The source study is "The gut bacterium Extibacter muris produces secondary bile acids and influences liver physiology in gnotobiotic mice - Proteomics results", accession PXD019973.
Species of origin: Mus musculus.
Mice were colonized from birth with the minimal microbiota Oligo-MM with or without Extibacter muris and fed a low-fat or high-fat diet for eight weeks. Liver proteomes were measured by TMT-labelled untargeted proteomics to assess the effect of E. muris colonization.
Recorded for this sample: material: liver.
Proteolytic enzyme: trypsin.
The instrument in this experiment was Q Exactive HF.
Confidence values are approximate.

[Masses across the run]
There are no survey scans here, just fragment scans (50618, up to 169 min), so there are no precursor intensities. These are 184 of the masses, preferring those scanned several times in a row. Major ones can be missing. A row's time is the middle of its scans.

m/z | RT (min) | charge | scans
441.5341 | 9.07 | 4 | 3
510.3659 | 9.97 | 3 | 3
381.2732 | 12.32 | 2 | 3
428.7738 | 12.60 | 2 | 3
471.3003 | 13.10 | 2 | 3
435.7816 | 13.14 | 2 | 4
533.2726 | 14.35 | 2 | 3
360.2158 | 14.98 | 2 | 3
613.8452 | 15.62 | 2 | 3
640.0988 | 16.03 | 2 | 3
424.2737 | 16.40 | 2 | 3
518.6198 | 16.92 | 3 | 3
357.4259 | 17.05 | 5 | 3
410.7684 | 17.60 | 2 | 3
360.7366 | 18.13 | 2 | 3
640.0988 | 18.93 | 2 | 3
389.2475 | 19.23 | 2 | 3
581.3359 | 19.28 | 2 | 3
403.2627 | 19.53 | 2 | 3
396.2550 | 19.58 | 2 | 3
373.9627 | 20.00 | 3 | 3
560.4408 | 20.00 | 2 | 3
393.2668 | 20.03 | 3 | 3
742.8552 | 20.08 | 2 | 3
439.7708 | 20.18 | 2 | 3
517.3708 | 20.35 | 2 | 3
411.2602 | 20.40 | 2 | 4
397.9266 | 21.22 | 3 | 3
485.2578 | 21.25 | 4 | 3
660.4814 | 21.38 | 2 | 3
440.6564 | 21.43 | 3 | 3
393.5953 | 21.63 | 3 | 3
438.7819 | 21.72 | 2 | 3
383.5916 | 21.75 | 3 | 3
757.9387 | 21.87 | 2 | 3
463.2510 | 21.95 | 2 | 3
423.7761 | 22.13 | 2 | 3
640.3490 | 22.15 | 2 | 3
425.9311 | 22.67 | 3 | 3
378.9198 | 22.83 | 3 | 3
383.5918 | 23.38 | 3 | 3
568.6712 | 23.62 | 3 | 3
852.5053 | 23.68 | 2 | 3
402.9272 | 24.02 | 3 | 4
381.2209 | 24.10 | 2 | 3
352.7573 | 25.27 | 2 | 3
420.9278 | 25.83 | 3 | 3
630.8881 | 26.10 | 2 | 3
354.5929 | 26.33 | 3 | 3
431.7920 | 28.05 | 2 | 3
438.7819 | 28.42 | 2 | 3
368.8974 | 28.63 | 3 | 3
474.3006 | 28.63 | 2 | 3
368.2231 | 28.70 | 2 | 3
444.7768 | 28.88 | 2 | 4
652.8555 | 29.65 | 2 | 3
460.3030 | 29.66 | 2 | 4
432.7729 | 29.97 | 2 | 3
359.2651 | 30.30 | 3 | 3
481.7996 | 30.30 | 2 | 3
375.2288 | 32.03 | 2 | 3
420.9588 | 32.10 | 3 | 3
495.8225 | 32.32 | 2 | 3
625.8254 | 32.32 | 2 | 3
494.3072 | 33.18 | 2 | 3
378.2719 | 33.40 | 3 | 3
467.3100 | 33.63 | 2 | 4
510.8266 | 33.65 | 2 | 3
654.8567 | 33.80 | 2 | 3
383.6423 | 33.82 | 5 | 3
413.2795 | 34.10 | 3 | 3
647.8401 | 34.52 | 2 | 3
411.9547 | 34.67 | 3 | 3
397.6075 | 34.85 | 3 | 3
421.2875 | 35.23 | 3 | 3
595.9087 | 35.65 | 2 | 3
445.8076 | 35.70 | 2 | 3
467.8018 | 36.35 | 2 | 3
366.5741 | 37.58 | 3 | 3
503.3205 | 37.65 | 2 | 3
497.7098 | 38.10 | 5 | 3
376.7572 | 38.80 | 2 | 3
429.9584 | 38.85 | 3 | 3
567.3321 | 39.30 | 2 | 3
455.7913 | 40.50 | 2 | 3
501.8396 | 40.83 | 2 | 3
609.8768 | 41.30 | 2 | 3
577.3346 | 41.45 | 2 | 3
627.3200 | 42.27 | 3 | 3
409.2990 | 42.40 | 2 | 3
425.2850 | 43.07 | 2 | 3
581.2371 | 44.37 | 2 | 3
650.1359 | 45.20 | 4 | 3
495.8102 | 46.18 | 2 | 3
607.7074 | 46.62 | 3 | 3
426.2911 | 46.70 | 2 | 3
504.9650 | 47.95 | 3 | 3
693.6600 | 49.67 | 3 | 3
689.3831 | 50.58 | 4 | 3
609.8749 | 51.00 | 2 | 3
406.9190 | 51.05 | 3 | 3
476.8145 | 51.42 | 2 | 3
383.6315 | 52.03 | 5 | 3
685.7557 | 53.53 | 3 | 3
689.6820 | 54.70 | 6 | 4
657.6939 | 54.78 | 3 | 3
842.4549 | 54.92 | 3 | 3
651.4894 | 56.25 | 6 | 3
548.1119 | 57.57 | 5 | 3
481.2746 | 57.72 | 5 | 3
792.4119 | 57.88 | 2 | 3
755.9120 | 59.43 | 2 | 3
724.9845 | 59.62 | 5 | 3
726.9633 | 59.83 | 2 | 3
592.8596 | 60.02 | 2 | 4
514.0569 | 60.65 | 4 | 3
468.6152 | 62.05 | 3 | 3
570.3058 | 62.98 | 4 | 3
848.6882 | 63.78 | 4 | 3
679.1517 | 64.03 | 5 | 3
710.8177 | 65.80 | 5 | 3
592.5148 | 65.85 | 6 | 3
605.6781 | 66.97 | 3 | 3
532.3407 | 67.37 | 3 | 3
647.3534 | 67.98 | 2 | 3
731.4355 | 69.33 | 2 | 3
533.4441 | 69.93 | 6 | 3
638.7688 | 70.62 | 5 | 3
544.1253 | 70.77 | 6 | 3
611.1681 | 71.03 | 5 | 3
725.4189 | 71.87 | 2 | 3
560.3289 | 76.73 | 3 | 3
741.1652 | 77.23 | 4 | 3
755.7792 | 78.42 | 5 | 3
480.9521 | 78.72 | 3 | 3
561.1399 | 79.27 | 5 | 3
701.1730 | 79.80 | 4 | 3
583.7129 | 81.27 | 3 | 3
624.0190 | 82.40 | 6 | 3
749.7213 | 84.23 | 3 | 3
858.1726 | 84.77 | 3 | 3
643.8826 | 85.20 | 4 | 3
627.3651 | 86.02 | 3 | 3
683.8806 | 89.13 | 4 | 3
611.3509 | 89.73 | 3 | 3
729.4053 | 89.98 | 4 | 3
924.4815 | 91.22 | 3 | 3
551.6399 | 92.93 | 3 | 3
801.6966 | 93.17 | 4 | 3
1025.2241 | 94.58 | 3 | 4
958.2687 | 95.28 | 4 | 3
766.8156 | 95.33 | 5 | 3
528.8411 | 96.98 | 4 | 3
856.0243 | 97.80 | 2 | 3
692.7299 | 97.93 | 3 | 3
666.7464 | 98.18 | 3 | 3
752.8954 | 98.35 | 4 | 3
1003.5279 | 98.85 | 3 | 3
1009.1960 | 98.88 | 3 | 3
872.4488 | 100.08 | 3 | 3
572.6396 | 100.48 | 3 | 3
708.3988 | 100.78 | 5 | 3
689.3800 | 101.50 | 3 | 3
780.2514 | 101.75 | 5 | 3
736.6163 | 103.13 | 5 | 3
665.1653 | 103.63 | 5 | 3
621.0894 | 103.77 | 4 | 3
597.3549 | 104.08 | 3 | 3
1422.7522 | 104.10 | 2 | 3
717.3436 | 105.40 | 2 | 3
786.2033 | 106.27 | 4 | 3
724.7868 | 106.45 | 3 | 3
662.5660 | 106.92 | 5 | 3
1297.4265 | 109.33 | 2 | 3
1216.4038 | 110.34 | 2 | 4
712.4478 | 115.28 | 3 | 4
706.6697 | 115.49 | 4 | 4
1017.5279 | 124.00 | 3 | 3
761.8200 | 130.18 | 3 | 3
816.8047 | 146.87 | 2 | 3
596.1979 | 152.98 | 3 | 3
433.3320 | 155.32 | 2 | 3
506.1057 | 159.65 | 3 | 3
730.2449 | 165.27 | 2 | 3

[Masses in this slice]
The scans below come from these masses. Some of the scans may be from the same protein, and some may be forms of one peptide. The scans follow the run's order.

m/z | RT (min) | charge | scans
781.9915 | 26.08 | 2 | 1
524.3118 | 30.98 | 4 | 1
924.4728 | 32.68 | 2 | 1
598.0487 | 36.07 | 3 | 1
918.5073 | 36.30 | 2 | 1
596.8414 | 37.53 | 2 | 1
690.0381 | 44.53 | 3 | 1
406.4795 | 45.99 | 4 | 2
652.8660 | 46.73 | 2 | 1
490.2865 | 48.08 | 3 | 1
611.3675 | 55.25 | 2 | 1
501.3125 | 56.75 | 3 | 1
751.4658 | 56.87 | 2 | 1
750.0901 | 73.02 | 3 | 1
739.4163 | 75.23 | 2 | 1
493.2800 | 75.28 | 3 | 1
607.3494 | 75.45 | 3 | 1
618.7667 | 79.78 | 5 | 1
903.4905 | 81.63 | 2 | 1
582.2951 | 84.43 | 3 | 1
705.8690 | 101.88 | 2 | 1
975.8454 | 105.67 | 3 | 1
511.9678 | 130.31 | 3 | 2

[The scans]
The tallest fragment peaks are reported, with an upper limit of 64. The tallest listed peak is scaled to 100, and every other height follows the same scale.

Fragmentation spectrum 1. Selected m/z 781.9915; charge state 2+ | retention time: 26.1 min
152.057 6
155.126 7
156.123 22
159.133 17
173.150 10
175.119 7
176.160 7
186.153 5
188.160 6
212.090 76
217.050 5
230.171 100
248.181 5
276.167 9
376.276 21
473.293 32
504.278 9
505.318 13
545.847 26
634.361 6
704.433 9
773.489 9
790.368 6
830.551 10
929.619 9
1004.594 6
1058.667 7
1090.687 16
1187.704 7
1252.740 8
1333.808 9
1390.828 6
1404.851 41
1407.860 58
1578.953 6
Assignment: K(tmt)DK(tmt)VEEK(tmt) (confidence 50%); or (tmt)-KDK(tmt)VEEK(tmt) (confidence 30%)
Localization is not certain.
Annotated peaks (first sequence): 376.28: y1, 505.32: y2, 634.36: y3, 1090.69: y5, 545.85: y5++, 473.29: b2, 830.55: b3, 929.62: b4, 1058.67: b5, 1187.70: b6, 230.17: whole tag

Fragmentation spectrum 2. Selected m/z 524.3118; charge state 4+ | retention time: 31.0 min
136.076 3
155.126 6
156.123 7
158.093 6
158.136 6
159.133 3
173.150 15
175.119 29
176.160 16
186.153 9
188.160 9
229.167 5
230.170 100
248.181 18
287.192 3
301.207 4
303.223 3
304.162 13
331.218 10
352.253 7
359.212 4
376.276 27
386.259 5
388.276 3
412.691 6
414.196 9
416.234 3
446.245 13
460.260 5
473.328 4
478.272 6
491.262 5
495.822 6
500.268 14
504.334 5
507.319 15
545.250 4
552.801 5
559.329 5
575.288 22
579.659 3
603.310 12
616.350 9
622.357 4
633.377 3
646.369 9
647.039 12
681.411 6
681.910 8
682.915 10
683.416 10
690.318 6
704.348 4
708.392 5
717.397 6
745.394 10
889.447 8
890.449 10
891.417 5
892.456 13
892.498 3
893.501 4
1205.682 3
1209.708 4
Assignment: (tmt)-TEN(deam)GK(tmt)DK(tmt)EQK(tmt) (confidence 99%)
Annotated peaks: 376.28: y1, 504.33: y2, 633.38: y3, 495.82: y4++, 507.32: y7+++, 331.22: b1, 460.26: b2, 575.29: b3, 552.80: b6++, 616.35: y3-NH3, 303.22: a1, 230.17: whole tag

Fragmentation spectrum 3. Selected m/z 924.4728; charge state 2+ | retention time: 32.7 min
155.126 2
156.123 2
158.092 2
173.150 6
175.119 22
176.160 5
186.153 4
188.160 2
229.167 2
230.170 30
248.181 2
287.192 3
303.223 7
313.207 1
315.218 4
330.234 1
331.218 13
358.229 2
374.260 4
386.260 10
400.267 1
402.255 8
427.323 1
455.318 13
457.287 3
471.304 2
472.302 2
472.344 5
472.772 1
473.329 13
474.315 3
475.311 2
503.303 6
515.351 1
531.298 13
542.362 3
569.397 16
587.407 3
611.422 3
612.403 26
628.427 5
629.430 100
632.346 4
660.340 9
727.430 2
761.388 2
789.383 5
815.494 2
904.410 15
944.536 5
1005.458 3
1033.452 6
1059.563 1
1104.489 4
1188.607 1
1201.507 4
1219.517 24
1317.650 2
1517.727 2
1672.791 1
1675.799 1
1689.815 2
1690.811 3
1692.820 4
Assignment: (tmt)-TAEEEDEADPK(tmt)R (confidence 99%)
Annotated peaks: 175.12: y1, 629.43: y3, 815.49: y5, 944.54: y6, 472.77: y6++, 1059.56: y7, 1188.61: y8, 1317.65: y9, 1517.73: y11, 331.22: b1, 402.26: b2, 531.30: b3, 660.34: b4, 789.38: b5, 904.41: b6, 1033.45: b7, 1104.49: b8, 1219.52: b9, 158.09: y1-NH3, 515.35: y2-NH3, 611.42: y3-H2O, 612.40: y3-NH3, 727.43: y4-NH3, 1201.51: b9-H2O, 303.22: a1, 374.26: a2, 503.30: a3, 632.35: a4, 761.39: a5, 1005.46: a7, 427.32: internal PK(tmt)-CO, 455.32: internal PK(tmt), 230.17: whole tag

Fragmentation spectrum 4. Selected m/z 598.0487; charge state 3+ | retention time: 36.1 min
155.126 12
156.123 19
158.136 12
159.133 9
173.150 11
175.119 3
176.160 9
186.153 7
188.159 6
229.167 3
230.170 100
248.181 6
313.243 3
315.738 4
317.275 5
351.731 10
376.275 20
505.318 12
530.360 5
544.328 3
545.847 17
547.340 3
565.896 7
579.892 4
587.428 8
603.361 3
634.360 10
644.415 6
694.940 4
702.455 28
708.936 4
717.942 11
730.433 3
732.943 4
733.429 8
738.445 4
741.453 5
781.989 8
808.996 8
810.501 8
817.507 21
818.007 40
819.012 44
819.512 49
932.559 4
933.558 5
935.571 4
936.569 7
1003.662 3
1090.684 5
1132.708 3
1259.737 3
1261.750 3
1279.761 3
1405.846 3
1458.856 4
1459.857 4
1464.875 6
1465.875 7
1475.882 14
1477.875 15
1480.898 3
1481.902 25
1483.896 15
Assignment: (tmt)-K(tmt)DK(tmt)VEEK(tmt) (confidence 99%)
Annotated peaks: 376.28: y1, 505.32: y2, 634.36: y3, 733.43: y4, 1090.68: y5, 545.85: y5++, 603.36: y6++, 587.43: b1, 702.46: b2, 351.73: b2++, 530.36: b3++, 579.89: b4++, 644.42: b5++, 708.94: b6++, 230.17: whole tag

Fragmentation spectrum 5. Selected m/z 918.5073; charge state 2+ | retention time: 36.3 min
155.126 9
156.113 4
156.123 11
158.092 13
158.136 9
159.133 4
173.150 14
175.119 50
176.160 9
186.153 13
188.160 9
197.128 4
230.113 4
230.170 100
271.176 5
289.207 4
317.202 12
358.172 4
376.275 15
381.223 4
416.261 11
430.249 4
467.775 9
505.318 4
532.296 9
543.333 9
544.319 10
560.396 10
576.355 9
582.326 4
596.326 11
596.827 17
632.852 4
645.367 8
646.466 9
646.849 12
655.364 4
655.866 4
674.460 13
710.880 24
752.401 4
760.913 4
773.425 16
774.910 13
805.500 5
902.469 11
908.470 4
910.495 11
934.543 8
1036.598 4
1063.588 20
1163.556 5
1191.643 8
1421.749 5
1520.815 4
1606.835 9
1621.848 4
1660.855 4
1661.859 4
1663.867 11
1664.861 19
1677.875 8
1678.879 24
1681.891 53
Assignment: (tmt)-SK(tmt)MEEQTQQIR (confidence 99%)
Annotated peaks: 175.12: y1, 416.26: y3, 544.32: y4, 645.37: y5, 773.43: y6, 902.47: y7, 317.20: b1, 674.46: b2, 805.50: b3, 934.54: b4, 1063.59: b5, 532.30: b5++, 1191.64: b6, 596.33: b6++, 646.85: b7++, 710.88: b8++, 774.91: b9++, 158.09: y1-NH3, 271.18: y2-NH3, 289.21: a1, 646.47: a2, 358.17: internal QTQ, 230.17: whole tag

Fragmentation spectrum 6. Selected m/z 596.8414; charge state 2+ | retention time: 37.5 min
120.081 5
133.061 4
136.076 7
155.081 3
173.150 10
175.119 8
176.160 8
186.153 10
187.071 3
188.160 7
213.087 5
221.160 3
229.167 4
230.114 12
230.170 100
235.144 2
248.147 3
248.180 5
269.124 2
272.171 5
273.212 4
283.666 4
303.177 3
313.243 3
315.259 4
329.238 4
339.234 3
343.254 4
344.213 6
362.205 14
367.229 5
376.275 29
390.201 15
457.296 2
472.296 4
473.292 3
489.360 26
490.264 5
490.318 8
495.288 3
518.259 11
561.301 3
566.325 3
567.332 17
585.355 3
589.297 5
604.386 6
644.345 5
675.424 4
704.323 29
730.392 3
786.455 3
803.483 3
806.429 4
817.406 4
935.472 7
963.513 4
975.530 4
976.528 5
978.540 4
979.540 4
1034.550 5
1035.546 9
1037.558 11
Assignment: (tmt)-C(cam)AGADLK(tmt) (confidence 95%)
Annotated peaks: 376.28: y1, 489.36: y2, 604.39: y3, 675.42: y4, 803.48: y6, 390.20: b1, 518.26: b3, 589.30: b4, 704.32: b5, 817.41: b6, 786.46: y6-NH3, 362.21: a1, 490.26: a3, 561.30: a4, 230.17: whole tag

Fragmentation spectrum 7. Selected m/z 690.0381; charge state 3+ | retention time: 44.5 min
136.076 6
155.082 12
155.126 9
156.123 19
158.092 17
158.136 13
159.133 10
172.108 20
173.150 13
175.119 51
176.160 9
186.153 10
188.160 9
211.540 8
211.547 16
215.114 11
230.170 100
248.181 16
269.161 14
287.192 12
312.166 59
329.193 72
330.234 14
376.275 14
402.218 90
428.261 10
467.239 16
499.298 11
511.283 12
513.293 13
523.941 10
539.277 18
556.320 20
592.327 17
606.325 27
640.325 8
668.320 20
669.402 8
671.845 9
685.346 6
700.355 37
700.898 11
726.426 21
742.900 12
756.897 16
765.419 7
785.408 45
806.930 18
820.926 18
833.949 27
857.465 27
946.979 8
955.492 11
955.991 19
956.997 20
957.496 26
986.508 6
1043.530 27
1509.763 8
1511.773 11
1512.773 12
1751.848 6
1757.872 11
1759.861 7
Assignment: (tmt)-GDHEK(tmt)GEMGLGAVPGR (confidence 99%)
Annotated peaks: 175.12: y1, 329.19: y3, 428.26: y4, 499.30: y5, 556.32: y6, 669.40: y7, 726.43: y8, 857.47: y9, 986.51: y10, 1043.53: y11, 700.90: y12++, 765.42: y13++, 833.95: y14++, 287.19: b1, 402.22: b2, 539.28: b3, 668.32: b4, 513.29: b5++, 606.33: b7++, 671.85: b8++, 700.36: b9++, 756.90: b10++, 785.41: b11++, 820.93: b12++, 158.09: y1-NH3, 215.11: y2-NH3, 312.17: y3-NH3, 511.28: a3, 640.33: a4, 155.08: internal PG, 230.17: whole tag

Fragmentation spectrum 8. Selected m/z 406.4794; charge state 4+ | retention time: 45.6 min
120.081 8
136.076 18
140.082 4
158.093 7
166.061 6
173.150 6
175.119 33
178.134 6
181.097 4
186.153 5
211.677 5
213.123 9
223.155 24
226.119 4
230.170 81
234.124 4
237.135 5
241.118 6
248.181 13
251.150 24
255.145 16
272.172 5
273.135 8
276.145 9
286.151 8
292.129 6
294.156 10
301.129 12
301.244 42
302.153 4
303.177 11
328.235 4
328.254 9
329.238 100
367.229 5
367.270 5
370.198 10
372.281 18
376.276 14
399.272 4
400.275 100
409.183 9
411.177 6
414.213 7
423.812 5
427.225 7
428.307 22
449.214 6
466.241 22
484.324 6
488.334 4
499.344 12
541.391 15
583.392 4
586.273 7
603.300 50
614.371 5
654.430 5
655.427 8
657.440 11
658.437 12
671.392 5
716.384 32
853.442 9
Assignment: (tmt)-VAVN(deam)GVHLHYQR (confidence 98%)
Annotated peaks: 175.12: y1, 303.18: y2, 466.24: y3, 603.30: y4, 302.15: y4++, 716.38: y5, 853.44: y6, 427.23: y6++, 329.24: b1, 400.28: b2, 499.34: b3, 614.37: b4, 671.39: b5, 158.09: y1-NH3, 286.15: y2-NH3, 449.21: y3-NH3, 586.27: y4-NH3, 301.24: a1, 372.28: a2, 223.16: internal HL-CO, 237.14: internal VH, 251.15: internal HL, 273.14: internal HY-CO, 292.13: internal YQ, 294.16: internal GVH, 301.13: internal HY, 409.18: internal N(deam)GVH, 414.21: internal LHY, 136.08: imm Y, 230.17: whole tag

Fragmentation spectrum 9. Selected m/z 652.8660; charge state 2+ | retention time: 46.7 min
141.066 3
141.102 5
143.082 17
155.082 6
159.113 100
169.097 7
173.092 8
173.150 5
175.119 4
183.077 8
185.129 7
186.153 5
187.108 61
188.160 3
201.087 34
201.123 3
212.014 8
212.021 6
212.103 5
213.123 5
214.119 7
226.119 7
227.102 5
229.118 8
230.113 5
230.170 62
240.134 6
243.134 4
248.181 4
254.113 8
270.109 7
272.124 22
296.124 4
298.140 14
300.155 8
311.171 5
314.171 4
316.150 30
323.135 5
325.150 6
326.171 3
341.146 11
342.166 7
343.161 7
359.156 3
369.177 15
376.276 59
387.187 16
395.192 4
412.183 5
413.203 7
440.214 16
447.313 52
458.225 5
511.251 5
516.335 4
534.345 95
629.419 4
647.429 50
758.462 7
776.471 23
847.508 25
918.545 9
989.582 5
Assignment: SVEAAAELSAK(tmt) (confidence 99%)
Annotated peaks: 376.28: y1, 447.31: y2, 534.35: y3, 647.43: y4, 776.47: y5, 847.51: y6, 918.55: y7, 989.58: y8, 187.11: b2, 316.15: b3, 387.19: b4, 458.23: b5, 516.34: y3-H2O, 629.42: y4-H2O, 758.46: y5-H2O, 169.10: b2-H2O, 298.14: b3-H2O, 369.18: b4-H2O, 440.21: b5-H2O, 511.25: b6-H2O, 159.11: a2, 143.08: internal AA, 173.09: internal EA-CO, 183.08: internal EA-H2O, 201.09: internal EA, 201.12: internal LS, 214.12: internal AAA, 229.12: internal VE, 243.13: internal EL, 254.11: internal EAA-H2O, 272.12: internal EAA, 300.16: internal VEA, 314.17: internal AEL, 343.16: internal EAAA, 230.17: whole tag

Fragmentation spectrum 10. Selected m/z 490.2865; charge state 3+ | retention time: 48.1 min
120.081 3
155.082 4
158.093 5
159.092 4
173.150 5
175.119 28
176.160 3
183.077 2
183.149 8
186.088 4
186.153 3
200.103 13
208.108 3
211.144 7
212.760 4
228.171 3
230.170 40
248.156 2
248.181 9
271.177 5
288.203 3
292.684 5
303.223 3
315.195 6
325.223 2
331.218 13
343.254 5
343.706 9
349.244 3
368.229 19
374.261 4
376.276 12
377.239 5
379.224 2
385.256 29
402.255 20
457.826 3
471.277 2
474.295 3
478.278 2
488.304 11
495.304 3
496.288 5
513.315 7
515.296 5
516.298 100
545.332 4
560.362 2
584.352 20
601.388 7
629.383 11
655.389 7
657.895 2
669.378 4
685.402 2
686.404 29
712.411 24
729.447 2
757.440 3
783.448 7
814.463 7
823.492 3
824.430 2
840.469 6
Assignment: (tmt)-TANLGAGAAQPLR (confidence 99%)
Annotated peaks: 175.12: y1, 288.20: y2, 385.26: y3, 513.32: y4, 584.35: y5, 655.39: y6, 712.41: y7, 783.45: y8, 840.47: y9, 331.22: b1, 402.26: b2, 516.30: b3, 629.38: b4, 686.40: b5, 757.44: b6, 814.46: b7, 158.09: y1-NH3, 271.18: y2-NH3, 368.23: y3-NH3, 495.30: y4-H2O, 496.29: y4-NH3, 669.38: b5-NH3, 303.22: a1, 374.26: a2, 488.30: a3, 601.39: a4, 729.45: a6, 183.15: internal PL-CO, 186.09: internal AN, 200.10: internal AQ, 211.14: internal PL, 230.17: whole tag

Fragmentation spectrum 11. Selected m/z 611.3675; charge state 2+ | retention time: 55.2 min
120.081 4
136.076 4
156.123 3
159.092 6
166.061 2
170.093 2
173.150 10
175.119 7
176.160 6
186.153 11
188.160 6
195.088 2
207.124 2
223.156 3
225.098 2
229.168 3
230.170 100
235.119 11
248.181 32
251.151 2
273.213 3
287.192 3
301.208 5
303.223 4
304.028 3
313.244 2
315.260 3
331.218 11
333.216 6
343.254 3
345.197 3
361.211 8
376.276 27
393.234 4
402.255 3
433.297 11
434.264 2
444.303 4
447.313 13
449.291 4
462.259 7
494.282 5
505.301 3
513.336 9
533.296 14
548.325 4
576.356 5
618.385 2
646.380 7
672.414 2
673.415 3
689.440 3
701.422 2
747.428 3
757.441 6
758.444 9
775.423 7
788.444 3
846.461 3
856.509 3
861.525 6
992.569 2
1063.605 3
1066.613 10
Assignment: (tmt)-MTALEAK(tmt) (confidence 99%)
Annotated peaks: 376.28: y1, 447.31: y2, 576.36: y3, 689.44: y4, 861.53: y6, 361.21: b1, 462.26: b2, 533.30: b3, 646.38: b4, 775.42: b5, 846.46: b6, 672.41: y4-NH3, 333.22: a1, 434.26: a2, 505.30: a3, 618.39: a4, 747.43: a5, 230.17: whole tag

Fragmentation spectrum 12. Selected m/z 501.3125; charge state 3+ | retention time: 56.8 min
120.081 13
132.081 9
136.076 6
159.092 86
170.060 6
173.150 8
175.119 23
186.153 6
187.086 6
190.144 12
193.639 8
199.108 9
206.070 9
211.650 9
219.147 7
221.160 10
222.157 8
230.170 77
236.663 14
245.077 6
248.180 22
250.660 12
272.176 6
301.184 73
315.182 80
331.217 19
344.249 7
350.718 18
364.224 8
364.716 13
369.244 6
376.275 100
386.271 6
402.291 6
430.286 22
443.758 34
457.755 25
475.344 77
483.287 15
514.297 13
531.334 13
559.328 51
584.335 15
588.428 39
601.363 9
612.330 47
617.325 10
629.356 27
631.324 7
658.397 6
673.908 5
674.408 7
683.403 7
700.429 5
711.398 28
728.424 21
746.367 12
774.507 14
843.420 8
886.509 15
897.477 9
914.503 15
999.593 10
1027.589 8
Assignment: (tmt)-RNEVWLVK(tmt) (confidence 99%)
Annotated peaks: 376.28: y1, 475.34: y2, 588.43: y3, 774.51: y4, 386.27: b1, 193.64: b1++, 250.66: b2++, 629.36: b3, 315.18: b3++, 728.42: b4, 364.72: b4++, 914.50: b5, 457.76: b5++, 1027.59: b6, 514.30: b6++, 483.29: b2-NH3, 612.33: b3-NH3, 711.40: b4-NH3, 897.48: b5-NH3, 601.36: a3, 700.43: a4, 886.51: a5, 999.59: a6, 159.09: imm W, 230.17: whole tag

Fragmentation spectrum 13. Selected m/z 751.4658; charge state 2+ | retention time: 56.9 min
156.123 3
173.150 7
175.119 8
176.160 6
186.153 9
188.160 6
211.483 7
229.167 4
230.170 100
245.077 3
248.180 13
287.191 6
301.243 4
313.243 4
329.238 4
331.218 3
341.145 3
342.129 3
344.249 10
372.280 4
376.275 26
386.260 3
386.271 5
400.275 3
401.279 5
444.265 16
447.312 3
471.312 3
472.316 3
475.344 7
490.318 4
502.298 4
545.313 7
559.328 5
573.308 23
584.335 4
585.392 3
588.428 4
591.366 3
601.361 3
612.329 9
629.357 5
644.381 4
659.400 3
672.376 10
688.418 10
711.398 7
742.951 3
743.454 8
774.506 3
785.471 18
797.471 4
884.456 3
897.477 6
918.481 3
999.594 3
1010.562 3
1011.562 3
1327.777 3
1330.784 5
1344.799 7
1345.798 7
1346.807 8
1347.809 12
The same neutral mass as scan 12, in a different charge state and at about the same time. Recurring here: scan 12's b1, b3, y1, y2, y3 and y4.
Assignment: (tmt)-RNEVWLVK(tmt) (confidence 99%)
Annotated peaks: 376.28: y1, 475.34: y2, 588.43: y3, 774.51: y4, 386.27: b1, 629.36: b3, 612.33: b3-NH3, 711.40: b4-NH3, 897.48: b5-NH3, 1010.56: b6-NH3, 472.32: a2, 601.36: a3, 742.95: precursor-NH3++, 230.17: whole tag, 1011.56: b6-NH3 13C

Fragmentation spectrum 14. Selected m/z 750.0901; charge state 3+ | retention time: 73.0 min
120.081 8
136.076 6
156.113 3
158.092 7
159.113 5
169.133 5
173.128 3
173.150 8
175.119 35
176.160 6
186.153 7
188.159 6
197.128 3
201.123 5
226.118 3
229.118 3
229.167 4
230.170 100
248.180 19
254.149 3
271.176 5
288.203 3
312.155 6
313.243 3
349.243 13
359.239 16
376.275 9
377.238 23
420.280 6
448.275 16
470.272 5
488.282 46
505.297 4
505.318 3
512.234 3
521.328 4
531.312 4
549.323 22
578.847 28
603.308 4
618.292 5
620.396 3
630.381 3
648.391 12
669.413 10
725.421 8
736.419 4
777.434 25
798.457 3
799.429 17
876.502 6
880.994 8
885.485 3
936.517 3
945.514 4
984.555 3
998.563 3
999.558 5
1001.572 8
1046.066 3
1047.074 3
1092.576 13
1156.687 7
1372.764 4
Assignment: (tmt)-FATVEVTDK(tmt)PVDEALR (confidence 99%)
Annotated peaks: 175.12: y1, 288.20: y2, 359.24: y3, 488.28: y4, 603.31: y5, 799.43: y7, 1156.69: y8, 578.85: y8++, 1372.76: y10, 736.42: y11++, 936.52: y15++, 377.24: b1, 448.28: b2, 549.32: b3, 648.39: b4, 777.43: b5, 876.50: b6, 1092.58: b8, 725.42: b9++, 880.99: b12++, 945.51: b13++, 158.09: y1-NH3, 271.18: y2-NH3, 470.27: y4-H2O, 531.31: b3-H2O, 630.38: b4-H2O, 349.24: a1, 420.28: a2, 521.33: a3, 620.40: a4, 169.13: internal PV-CO, 173.13: internal TV-CO, 197.13: internal PV, 201.12: internal TV, 229.12: internal VE, 312.16: internal PVD, 512.23: internal PVDEA, 669.41: internal DK(tmt)PV, 120.08: imm F, 230.17: whole tag

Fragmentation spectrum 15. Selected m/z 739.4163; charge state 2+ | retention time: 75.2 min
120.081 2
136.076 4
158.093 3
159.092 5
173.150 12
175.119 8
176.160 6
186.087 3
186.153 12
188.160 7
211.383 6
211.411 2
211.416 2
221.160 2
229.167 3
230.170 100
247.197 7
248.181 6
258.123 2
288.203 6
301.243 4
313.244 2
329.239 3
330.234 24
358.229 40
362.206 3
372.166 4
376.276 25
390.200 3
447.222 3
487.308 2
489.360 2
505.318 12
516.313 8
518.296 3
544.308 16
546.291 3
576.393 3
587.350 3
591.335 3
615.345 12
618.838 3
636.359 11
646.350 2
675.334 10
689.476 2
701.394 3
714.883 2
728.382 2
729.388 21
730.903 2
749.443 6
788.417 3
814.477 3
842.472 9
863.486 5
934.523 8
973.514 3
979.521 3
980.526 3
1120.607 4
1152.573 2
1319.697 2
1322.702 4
Assignment: (tmt)-QWANLMEK(tmt) (confidence 99%)
Annotated peaks: 376.28: y1, 505.32: y2, 636.36: y3, 749.44: y4, 863.49: y5, 934.52: y6, 1120.61: y7, 358.23: b1, 544.31: b2, 615.35: b3, 729.39: b4, 842.47: b5, 973.51: b6, 487.31: y2-H2O, 330.23: a1, 516.31: a2, 587.35: a3, 701.39: a4, 814.48: a5, 730.90: precursor-NH3++, 158.09: internal AN-CO, 186.09: internal AN, 258.12: internal WA, 372.17: internal WAN, 159.09: imm W, 230.17: whole tag

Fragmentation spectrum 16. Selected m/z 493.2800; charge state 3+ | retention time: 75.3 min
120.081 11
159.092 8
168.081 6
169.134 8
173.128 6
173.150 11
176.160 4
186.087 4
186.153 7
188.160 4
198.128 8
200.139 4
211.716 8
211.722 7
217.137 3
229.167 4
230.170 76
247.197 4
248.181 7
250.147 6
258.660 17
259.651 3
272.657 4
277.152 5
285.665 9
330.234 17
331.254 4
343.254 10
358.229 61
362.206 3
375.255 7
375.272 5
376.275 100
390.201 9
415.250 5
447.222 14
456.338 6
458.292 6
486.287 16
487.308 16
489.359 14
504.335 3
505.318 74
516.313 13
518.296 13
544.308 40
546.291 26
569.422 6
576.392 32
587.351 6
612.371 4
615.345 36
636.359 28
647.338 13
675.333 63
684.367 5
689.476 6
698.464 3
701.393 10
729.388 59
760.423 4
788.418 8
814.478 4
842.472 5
The same neutral mass as scan 15, at another charge and at about the same time. The peaks in common include scan 15's b1, b2, b3, b4, b5, y1, y2 and y3.
Assignment: (tmt)-QWANLMEK(tmt) (confidence 99%)
Annotated peaks: 376.28: y1, 505.32: y2, 636.36: y3, 358.23: b1, 544.31: b2, 615.35: b3, 729.39: b4, 842.47: b5, 487.31: y2-H2O, 330.23: a1, 516.31: a2, 587.35: a3, 701.39: a4, 814.48: a5, 186.09: internal AN, 159.09: imm W, 230.17: whole tag

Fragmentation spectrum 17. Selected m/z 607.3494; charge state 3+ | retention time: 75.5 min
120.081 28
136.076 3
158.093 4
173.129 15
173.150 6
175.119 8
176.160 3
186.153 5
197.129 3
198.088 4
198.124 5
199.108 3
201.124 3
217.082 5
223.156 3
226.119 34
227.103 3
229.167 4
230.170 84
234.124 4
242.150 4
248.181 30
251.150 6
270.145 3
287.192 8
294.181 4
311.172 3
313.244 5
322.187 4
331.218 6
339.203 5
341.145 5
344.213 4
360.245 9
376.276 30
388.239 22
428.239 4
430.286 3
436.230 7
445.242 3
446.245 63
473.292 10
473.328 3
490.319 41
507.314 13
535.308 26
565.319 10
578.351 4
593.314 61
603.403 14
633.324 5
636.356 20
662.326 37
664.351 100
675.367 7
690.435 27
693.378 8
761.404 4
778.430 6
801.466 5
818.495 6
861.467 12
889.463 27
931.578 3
Assignment: (tmt)-TDFAPQLQSLNK(tmt) (confidence 99%)
Annotated peaks: 376.28: y1, 490.32: y2, 603.40: y3, 690.44: y4, 818.50: y5, 931.58: y6, 331.22: b1, 446.25: b2, 593.31: b3, 664.35: b4, 761.40: b5, 889.46: b6, 473.29: y2-NH3, 801.47: y5-NH3, 428.24: b2-H2O, 565.32: a3, 636.36: a4, 861.47: a6, 173.13: internal SL-CO, 198.12: internal PQ-CO, 201.12: internal SL, 226.12: internal PQ, 242.15: internal QL, 339.20: internal PQL, 120.08: imm F, 230.17: whole tag
Likely also present: (tmt)-GTFASLSELHC(cam)DK(tmt)LHVDPENFR, charge 5, m/z 606.92; its peaks: 175.12: y1, 322.19: y2, 388.24: b2, 436.23: y3, 535.31: b3, 662.33: y5, 693.38: b5

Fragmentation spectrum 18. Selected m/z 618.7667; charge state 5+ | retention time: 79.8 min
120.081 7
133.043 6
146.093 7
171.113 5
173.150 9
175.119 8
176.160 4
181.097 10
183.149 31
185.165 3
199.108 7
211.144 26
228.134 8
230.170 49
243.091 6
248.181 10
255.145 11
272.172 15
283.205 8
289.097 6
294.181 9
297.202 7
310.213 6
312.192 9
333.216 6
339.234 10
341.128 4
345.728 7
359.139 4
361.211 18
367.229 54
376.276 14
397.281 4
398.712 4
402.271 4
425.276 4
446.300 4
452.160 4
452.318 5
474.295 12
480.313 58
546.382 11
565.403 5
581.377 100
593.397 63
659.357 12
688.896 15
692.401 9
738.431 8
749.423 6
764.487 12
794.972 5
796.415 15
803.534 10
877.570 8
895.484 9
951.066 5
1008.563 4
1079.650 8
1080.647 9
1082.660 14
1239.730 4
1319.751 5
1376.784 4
Assignment: (tmt)-HLLPLVQC(cam)PTLIVHGEK(tmt)DPLVPR (confidence 99%)
Annotated peaks: 175.12: y1, 272.17: y2, 581.38: y5, 1239.73: y9, 1376.78: y10, 688.90: y10++, 738.43: y11++, 794.97: y12++, 367.23: b1, 480.31: b2, 593.40: b3, 297.20: b3++, 345.73: b4++, 803.53: b5, 402.27: b5++, 255.15: y2-NH3, 339.23: a1, 452.32: a2, 565.40: a3, 171.11: internal PT-CO, 181.10: internal PT-H2O, 183.15: internal LP-CO, 199.11: internal PT, 211.14: internal LP, 228.13: internal VQ, 289.10: internal QC(cam), 294.18: internal PTL-H2O, 310.21: internal PLV, 312.19: internal PTL, 341.13: internal C(cam)PT-H2O, 359.14: internal C(cam)PT, 425.28: internal PTLI, 659.36: internal GEK(tmt)D, 133.04: imm C(cam), 230.17: whole tag
Likely also present: (tmt)-MIFAGIK(tmt), charge 2, m/z 619.39; its peaks: 376.28: y1, 474.30: b2, 546.38: y3, 692.40: b4, 749.42: b5, 764.49: y5, 877.57: y6

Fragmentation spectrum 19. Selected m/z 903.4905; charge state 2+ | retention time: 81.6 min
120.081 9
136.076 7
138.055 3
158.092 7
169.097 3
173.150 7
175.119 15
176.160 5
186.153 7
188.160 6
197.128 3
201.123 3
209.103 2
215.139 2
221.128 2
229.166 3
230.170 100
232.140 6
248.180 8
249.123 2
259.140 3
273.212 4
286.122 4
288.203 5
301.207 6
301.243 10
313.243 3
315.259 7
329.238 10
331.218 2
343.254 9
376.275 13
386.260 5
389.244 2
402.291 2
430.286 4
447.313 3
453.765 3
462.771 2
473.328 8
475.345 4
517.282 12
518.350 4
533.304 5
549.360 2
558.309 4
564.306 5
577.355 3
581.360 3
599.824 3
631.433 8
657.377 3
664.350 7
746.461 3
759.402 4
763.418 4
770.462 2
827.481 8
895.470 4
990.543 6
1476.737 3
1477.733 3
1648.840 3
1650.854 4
Assignment: (tmt)-VTFSSSGITFSSVTR picked at isotope +1 (confidence 65%)
Annotated peaks: 175.12: y1, 1476.74: y14, 329.24: b1, 430.29: b2, 577.36: b3, 895.47: b7, 158.09: y1-NH3, 259.14: y2-NH3, 990.54: b8-H2O, 301.24: a1, 402.29: a2, 549.36: a3, 120.08: imm F, 230.17: whole tag, 1477.73: y14 13C

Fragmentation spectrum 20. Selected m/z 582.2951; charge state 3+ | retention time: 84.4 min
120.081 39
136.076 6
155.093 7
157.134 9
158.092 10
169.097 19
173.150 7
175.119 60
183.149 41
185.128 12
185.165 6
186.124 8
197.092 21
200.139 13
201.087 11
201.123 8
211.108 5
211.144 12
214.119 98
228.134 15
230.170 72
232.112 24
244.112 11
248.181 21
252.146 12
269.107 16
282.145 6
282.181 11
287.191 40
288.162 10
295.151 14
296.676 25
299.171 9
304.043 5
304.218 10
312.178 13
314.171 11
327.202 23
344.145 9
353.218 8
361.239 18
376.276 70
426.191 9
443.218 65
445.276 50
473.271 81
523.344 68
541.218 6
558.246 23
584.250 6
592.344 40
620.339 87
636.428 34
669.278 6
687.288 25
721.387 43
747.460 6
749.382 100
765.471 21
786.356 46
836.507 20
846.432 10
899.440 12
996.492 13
Assignment: (tmt)-GWFEPIVEDMHR (confidence 99%)
Annotated peaks: 175.12: y1, 312.18: y2, 443.22: y3, 558.25: y4, 687.29: y5, 344.15: y5++, 786.36: y6, 899.44: y7, 996.49: y8, 287.19: b1, 473.27: b2, 620.34: b3, 749.38: b4, 846.43: b5, 158.09: y1-NH3, 295.15: y2-NH3, 426.19: y3-NH3, 541.22: y4-NH3, 669.28: y5-H2O, 445.28: a2, 592.34: a3, 721.39: a4, 183.15: internal PI-CO, 211.14: internal PI, 269.11: internal MH, 120.08: imm F, 230.17: whole tag

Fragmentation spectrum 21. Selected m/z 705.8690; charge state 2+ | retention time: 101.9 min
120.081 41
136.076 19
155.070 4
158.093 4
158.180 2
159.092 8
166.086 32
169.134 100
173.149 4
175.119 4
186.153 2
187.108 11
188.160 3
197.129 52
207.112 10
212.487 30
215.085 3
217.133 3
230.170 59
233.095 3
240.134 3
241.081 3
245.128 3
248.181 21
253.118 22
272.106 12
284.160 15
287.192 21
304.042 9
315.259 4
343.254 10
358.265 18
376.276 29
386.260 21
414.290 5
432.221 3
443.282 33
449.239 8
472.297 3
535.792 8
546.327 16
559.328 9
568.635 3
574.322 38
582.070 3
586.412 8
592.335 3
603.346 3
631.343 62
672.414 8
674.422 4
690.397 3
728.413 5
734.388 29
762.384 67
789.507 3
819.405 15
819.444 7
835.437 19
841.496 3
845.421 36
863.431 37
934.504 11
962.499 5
Assignment: (tmt)-GVGMGMTVPVSF (confidence 99%)
Annotated peaks: 166.09: y1, 253.12: y2, 449.24: y4, 287.19: b1, 386.26: b2, 443.28: b3, 574.32: b4, 631.34: b5, 762.38: b6, 863.43: b7, 962.50: b8, 819.41: y8-H2O, 845.42: b7-H2O, 358.27: a2, 546.33: a4, 603.35: a5, 734.39: a6, 835.44: a7, 934.50: a8, 169.13: internal VP-CO, 187.11: internal VS, 197.13: internal VP, 215.09: internal MT-H2O, 233.10: internal MT, 284.16: internal PVS, 120.08: imm F, 230.17: whole tag

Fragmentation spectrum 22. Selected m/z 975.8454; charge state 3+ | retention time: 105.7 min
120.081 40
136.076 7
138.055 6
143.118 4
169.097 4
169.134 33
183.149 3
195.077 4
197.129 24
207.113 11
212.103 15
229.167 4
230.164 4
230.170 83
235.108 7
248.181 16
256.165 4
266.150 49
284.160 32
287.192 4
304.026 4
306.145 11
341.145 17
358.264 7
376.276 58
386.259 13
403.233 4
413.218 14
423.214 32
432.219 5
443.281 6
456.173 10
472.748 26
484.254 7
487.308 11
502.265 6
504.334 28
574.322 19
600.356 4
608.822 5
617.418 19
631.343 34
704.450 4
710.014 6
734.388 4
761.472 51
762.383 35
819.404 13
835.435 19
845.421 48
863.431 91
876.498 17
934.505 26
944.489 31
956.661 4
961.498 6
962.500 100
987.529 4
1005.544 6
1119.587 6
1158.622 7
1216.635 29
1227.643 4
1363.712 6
Against scan 21, the neutral mass is about 1514.79 Da heavier. Recurring here: scan 21's b1, b2, b3, b4, b5, b6, b7 and b8.
Assignment: (tmt)-GVGMGMTVPVSFAVFPNEDGSLQK(tmt) (confidence 99%)
Annotated peaks: 376.28: y1, 504.33: y2, 617.42: y3, 704.45: y4, 761.47: y5, 876.50: y6, 1005.54: y7, 1119.59: y8, 1216.64: y9, 608.82: y9++, 1363.71: y10, 287.19: b1, 386.26: b2, 443.28: b3, 574.32: b4, 631.34: b5, 762.38: b6, 863.43: b7, 962.50: b8, 1158.62: b10, 487.31: y2-NH3, 987.53: y7-H2O, 845.42: b7-H2O, 944.49: b8-H2O, 1227.64: b11-H2O, 358.26: a2, 734.39: a6, 835.44: a7, 934.51: a8, 169.13: internal VP-CO, 197.13: internal VP, 207.11: internal SF-CO, 212.10: internal PN, 235.11: internal SF, 266.15: internal PVS-H2O, 284.16: internal PVS, 306.15: internal SFA, 341.15: internal PNE, 456.17: internal PNED, 502.27: internal PVSFA, 120.08: imm F, 230.17: whole tag

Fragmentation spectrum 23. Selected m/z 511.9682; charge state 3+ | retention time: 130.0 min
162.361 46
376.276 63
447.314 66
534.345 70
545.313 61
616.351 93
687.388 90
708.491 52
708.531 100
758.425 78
Relative to scan 9, the neutral mass is about 229.17 Da heavier. Shared peaks include scan 9's y1, y2 and y3. Shifted by that mass: scan 9's b3 to 545.31, b4 to 616.35, b5 to 687.39.
Assignment: (tmt)-SVEAAAELSAK(tmt) (confidence 99%)
Annotated peaks: 376.28: y1, 447.31: y2, 534.35: y3, 545.31: b3, 616.35: b4, 687.39: b5, 758.43: b6

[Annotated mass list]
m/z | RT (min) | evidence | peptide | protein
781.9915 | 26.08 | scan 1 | K(tmt)DK(tmt)VEEK(tmt) (only a guess) | Ptms, if the peptide is right
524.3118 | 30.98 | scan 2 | (tmt)-TEN(deam)GK(tmt)DK(tmt)EQK(tmt) | Thrap3
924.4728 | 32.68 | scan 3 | (tmt)-TAEEEDEADPK(tmt)R | Ptms
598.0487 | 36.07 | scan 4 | (tmt)-K(tmt)DK(tmt)VEEK(tmt) | Ptms
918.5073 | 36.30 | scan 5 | (tmt)-SK(tmt)MEEQTQQIR | Apoe
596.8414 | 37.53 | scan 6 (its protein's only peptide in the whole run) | (tmt)-C(cam)AGADLK(tmt) | Auh (or a close relative) (rests on one peptide)
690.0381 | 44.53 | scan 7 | (tmt)-GDHEK(tmt)GEMGLGAVPGR | Hyi
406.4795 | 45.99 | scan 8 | (tmt)-VAVN(deam)GVHLHYQR | Bphl
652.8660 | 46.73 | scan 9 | SVEAAAELSAK(tmt) | Ptms
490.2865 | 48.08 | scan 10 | (tmt)-TANLGAGAAQPLR | Apoe
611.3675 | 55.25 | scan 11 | (tmt)-MTALEAK(tmt) | Ssb
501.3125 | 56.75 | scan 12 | (tmt)-RNEVWLVK(tmt) | Hebp1
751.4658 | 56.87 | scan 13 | (tmt)-RNEVWLVK(tmt) | Hebp1
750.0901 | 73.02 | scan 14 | (tmt)-FATVEVTDK(tmt)PVDEALR | Hebp1
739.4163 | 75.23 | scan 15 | (tmt)-QWANLMEK(tmt) | Apoe
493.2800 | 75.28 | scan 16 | (tmt)-QWANLMEK(tmt) | Apoe
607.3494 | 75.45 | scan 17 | (tmt)-TDFAPQLQSLNK(tmt) | Bphl
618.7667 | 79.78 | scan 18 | (tmt)-HLLPLVQC(cam)PTLIVHGEK(tmt)DPLVPR | Bphl
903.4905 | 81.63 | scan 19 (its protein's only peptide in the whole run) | (tmt)-VTFSSSGITFSSVTR picked at isotope +1 (uncertain) | F11r, if the peptide is right (rests on one peptide)
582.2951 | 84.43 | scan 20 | (tmt)-GWFEPIVEDMHR | Apoe
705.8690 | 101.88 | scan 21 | (tmt)-GVGMGMTVPVSF | Hebp1
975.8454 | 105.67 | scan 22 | (tmt)-GVGMGMTVPVSFAVFPNEDGSLQK(tmt) | a variant or close relative of Hebp1
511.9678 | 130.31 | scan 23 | (tmt)-SVEAAAELSAK(tmt) | Ptms

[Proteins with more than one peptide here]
- Scans 3, 4, 9 and 23: 3 peptides of Ptms protein (Ptms, Q66JR8). These scans cover residues 114-124, 130-136 and 191-202 of its 211 residues. Scan 1 may belong here too.
- Scans 5, 10, 15, 16 and 20: 4 peptides of Apolipoprotein E (Apoe, P08226). These scans cover residues 202-214, 251-261 and 273-292 of its 311 residues.
- Scans 8, 17 and 18: 3 peptides of Serine hydrolase BPHL (Bphl, Q8R164). These scans cover residues 44-55, 75-86 and 227-249 of its 291 residues.
- Scans 12, 13, 14, 21 and 22: 4 peptides of Heme-binding protein 1 (Hebp1, Q9R257) or of its close relatives.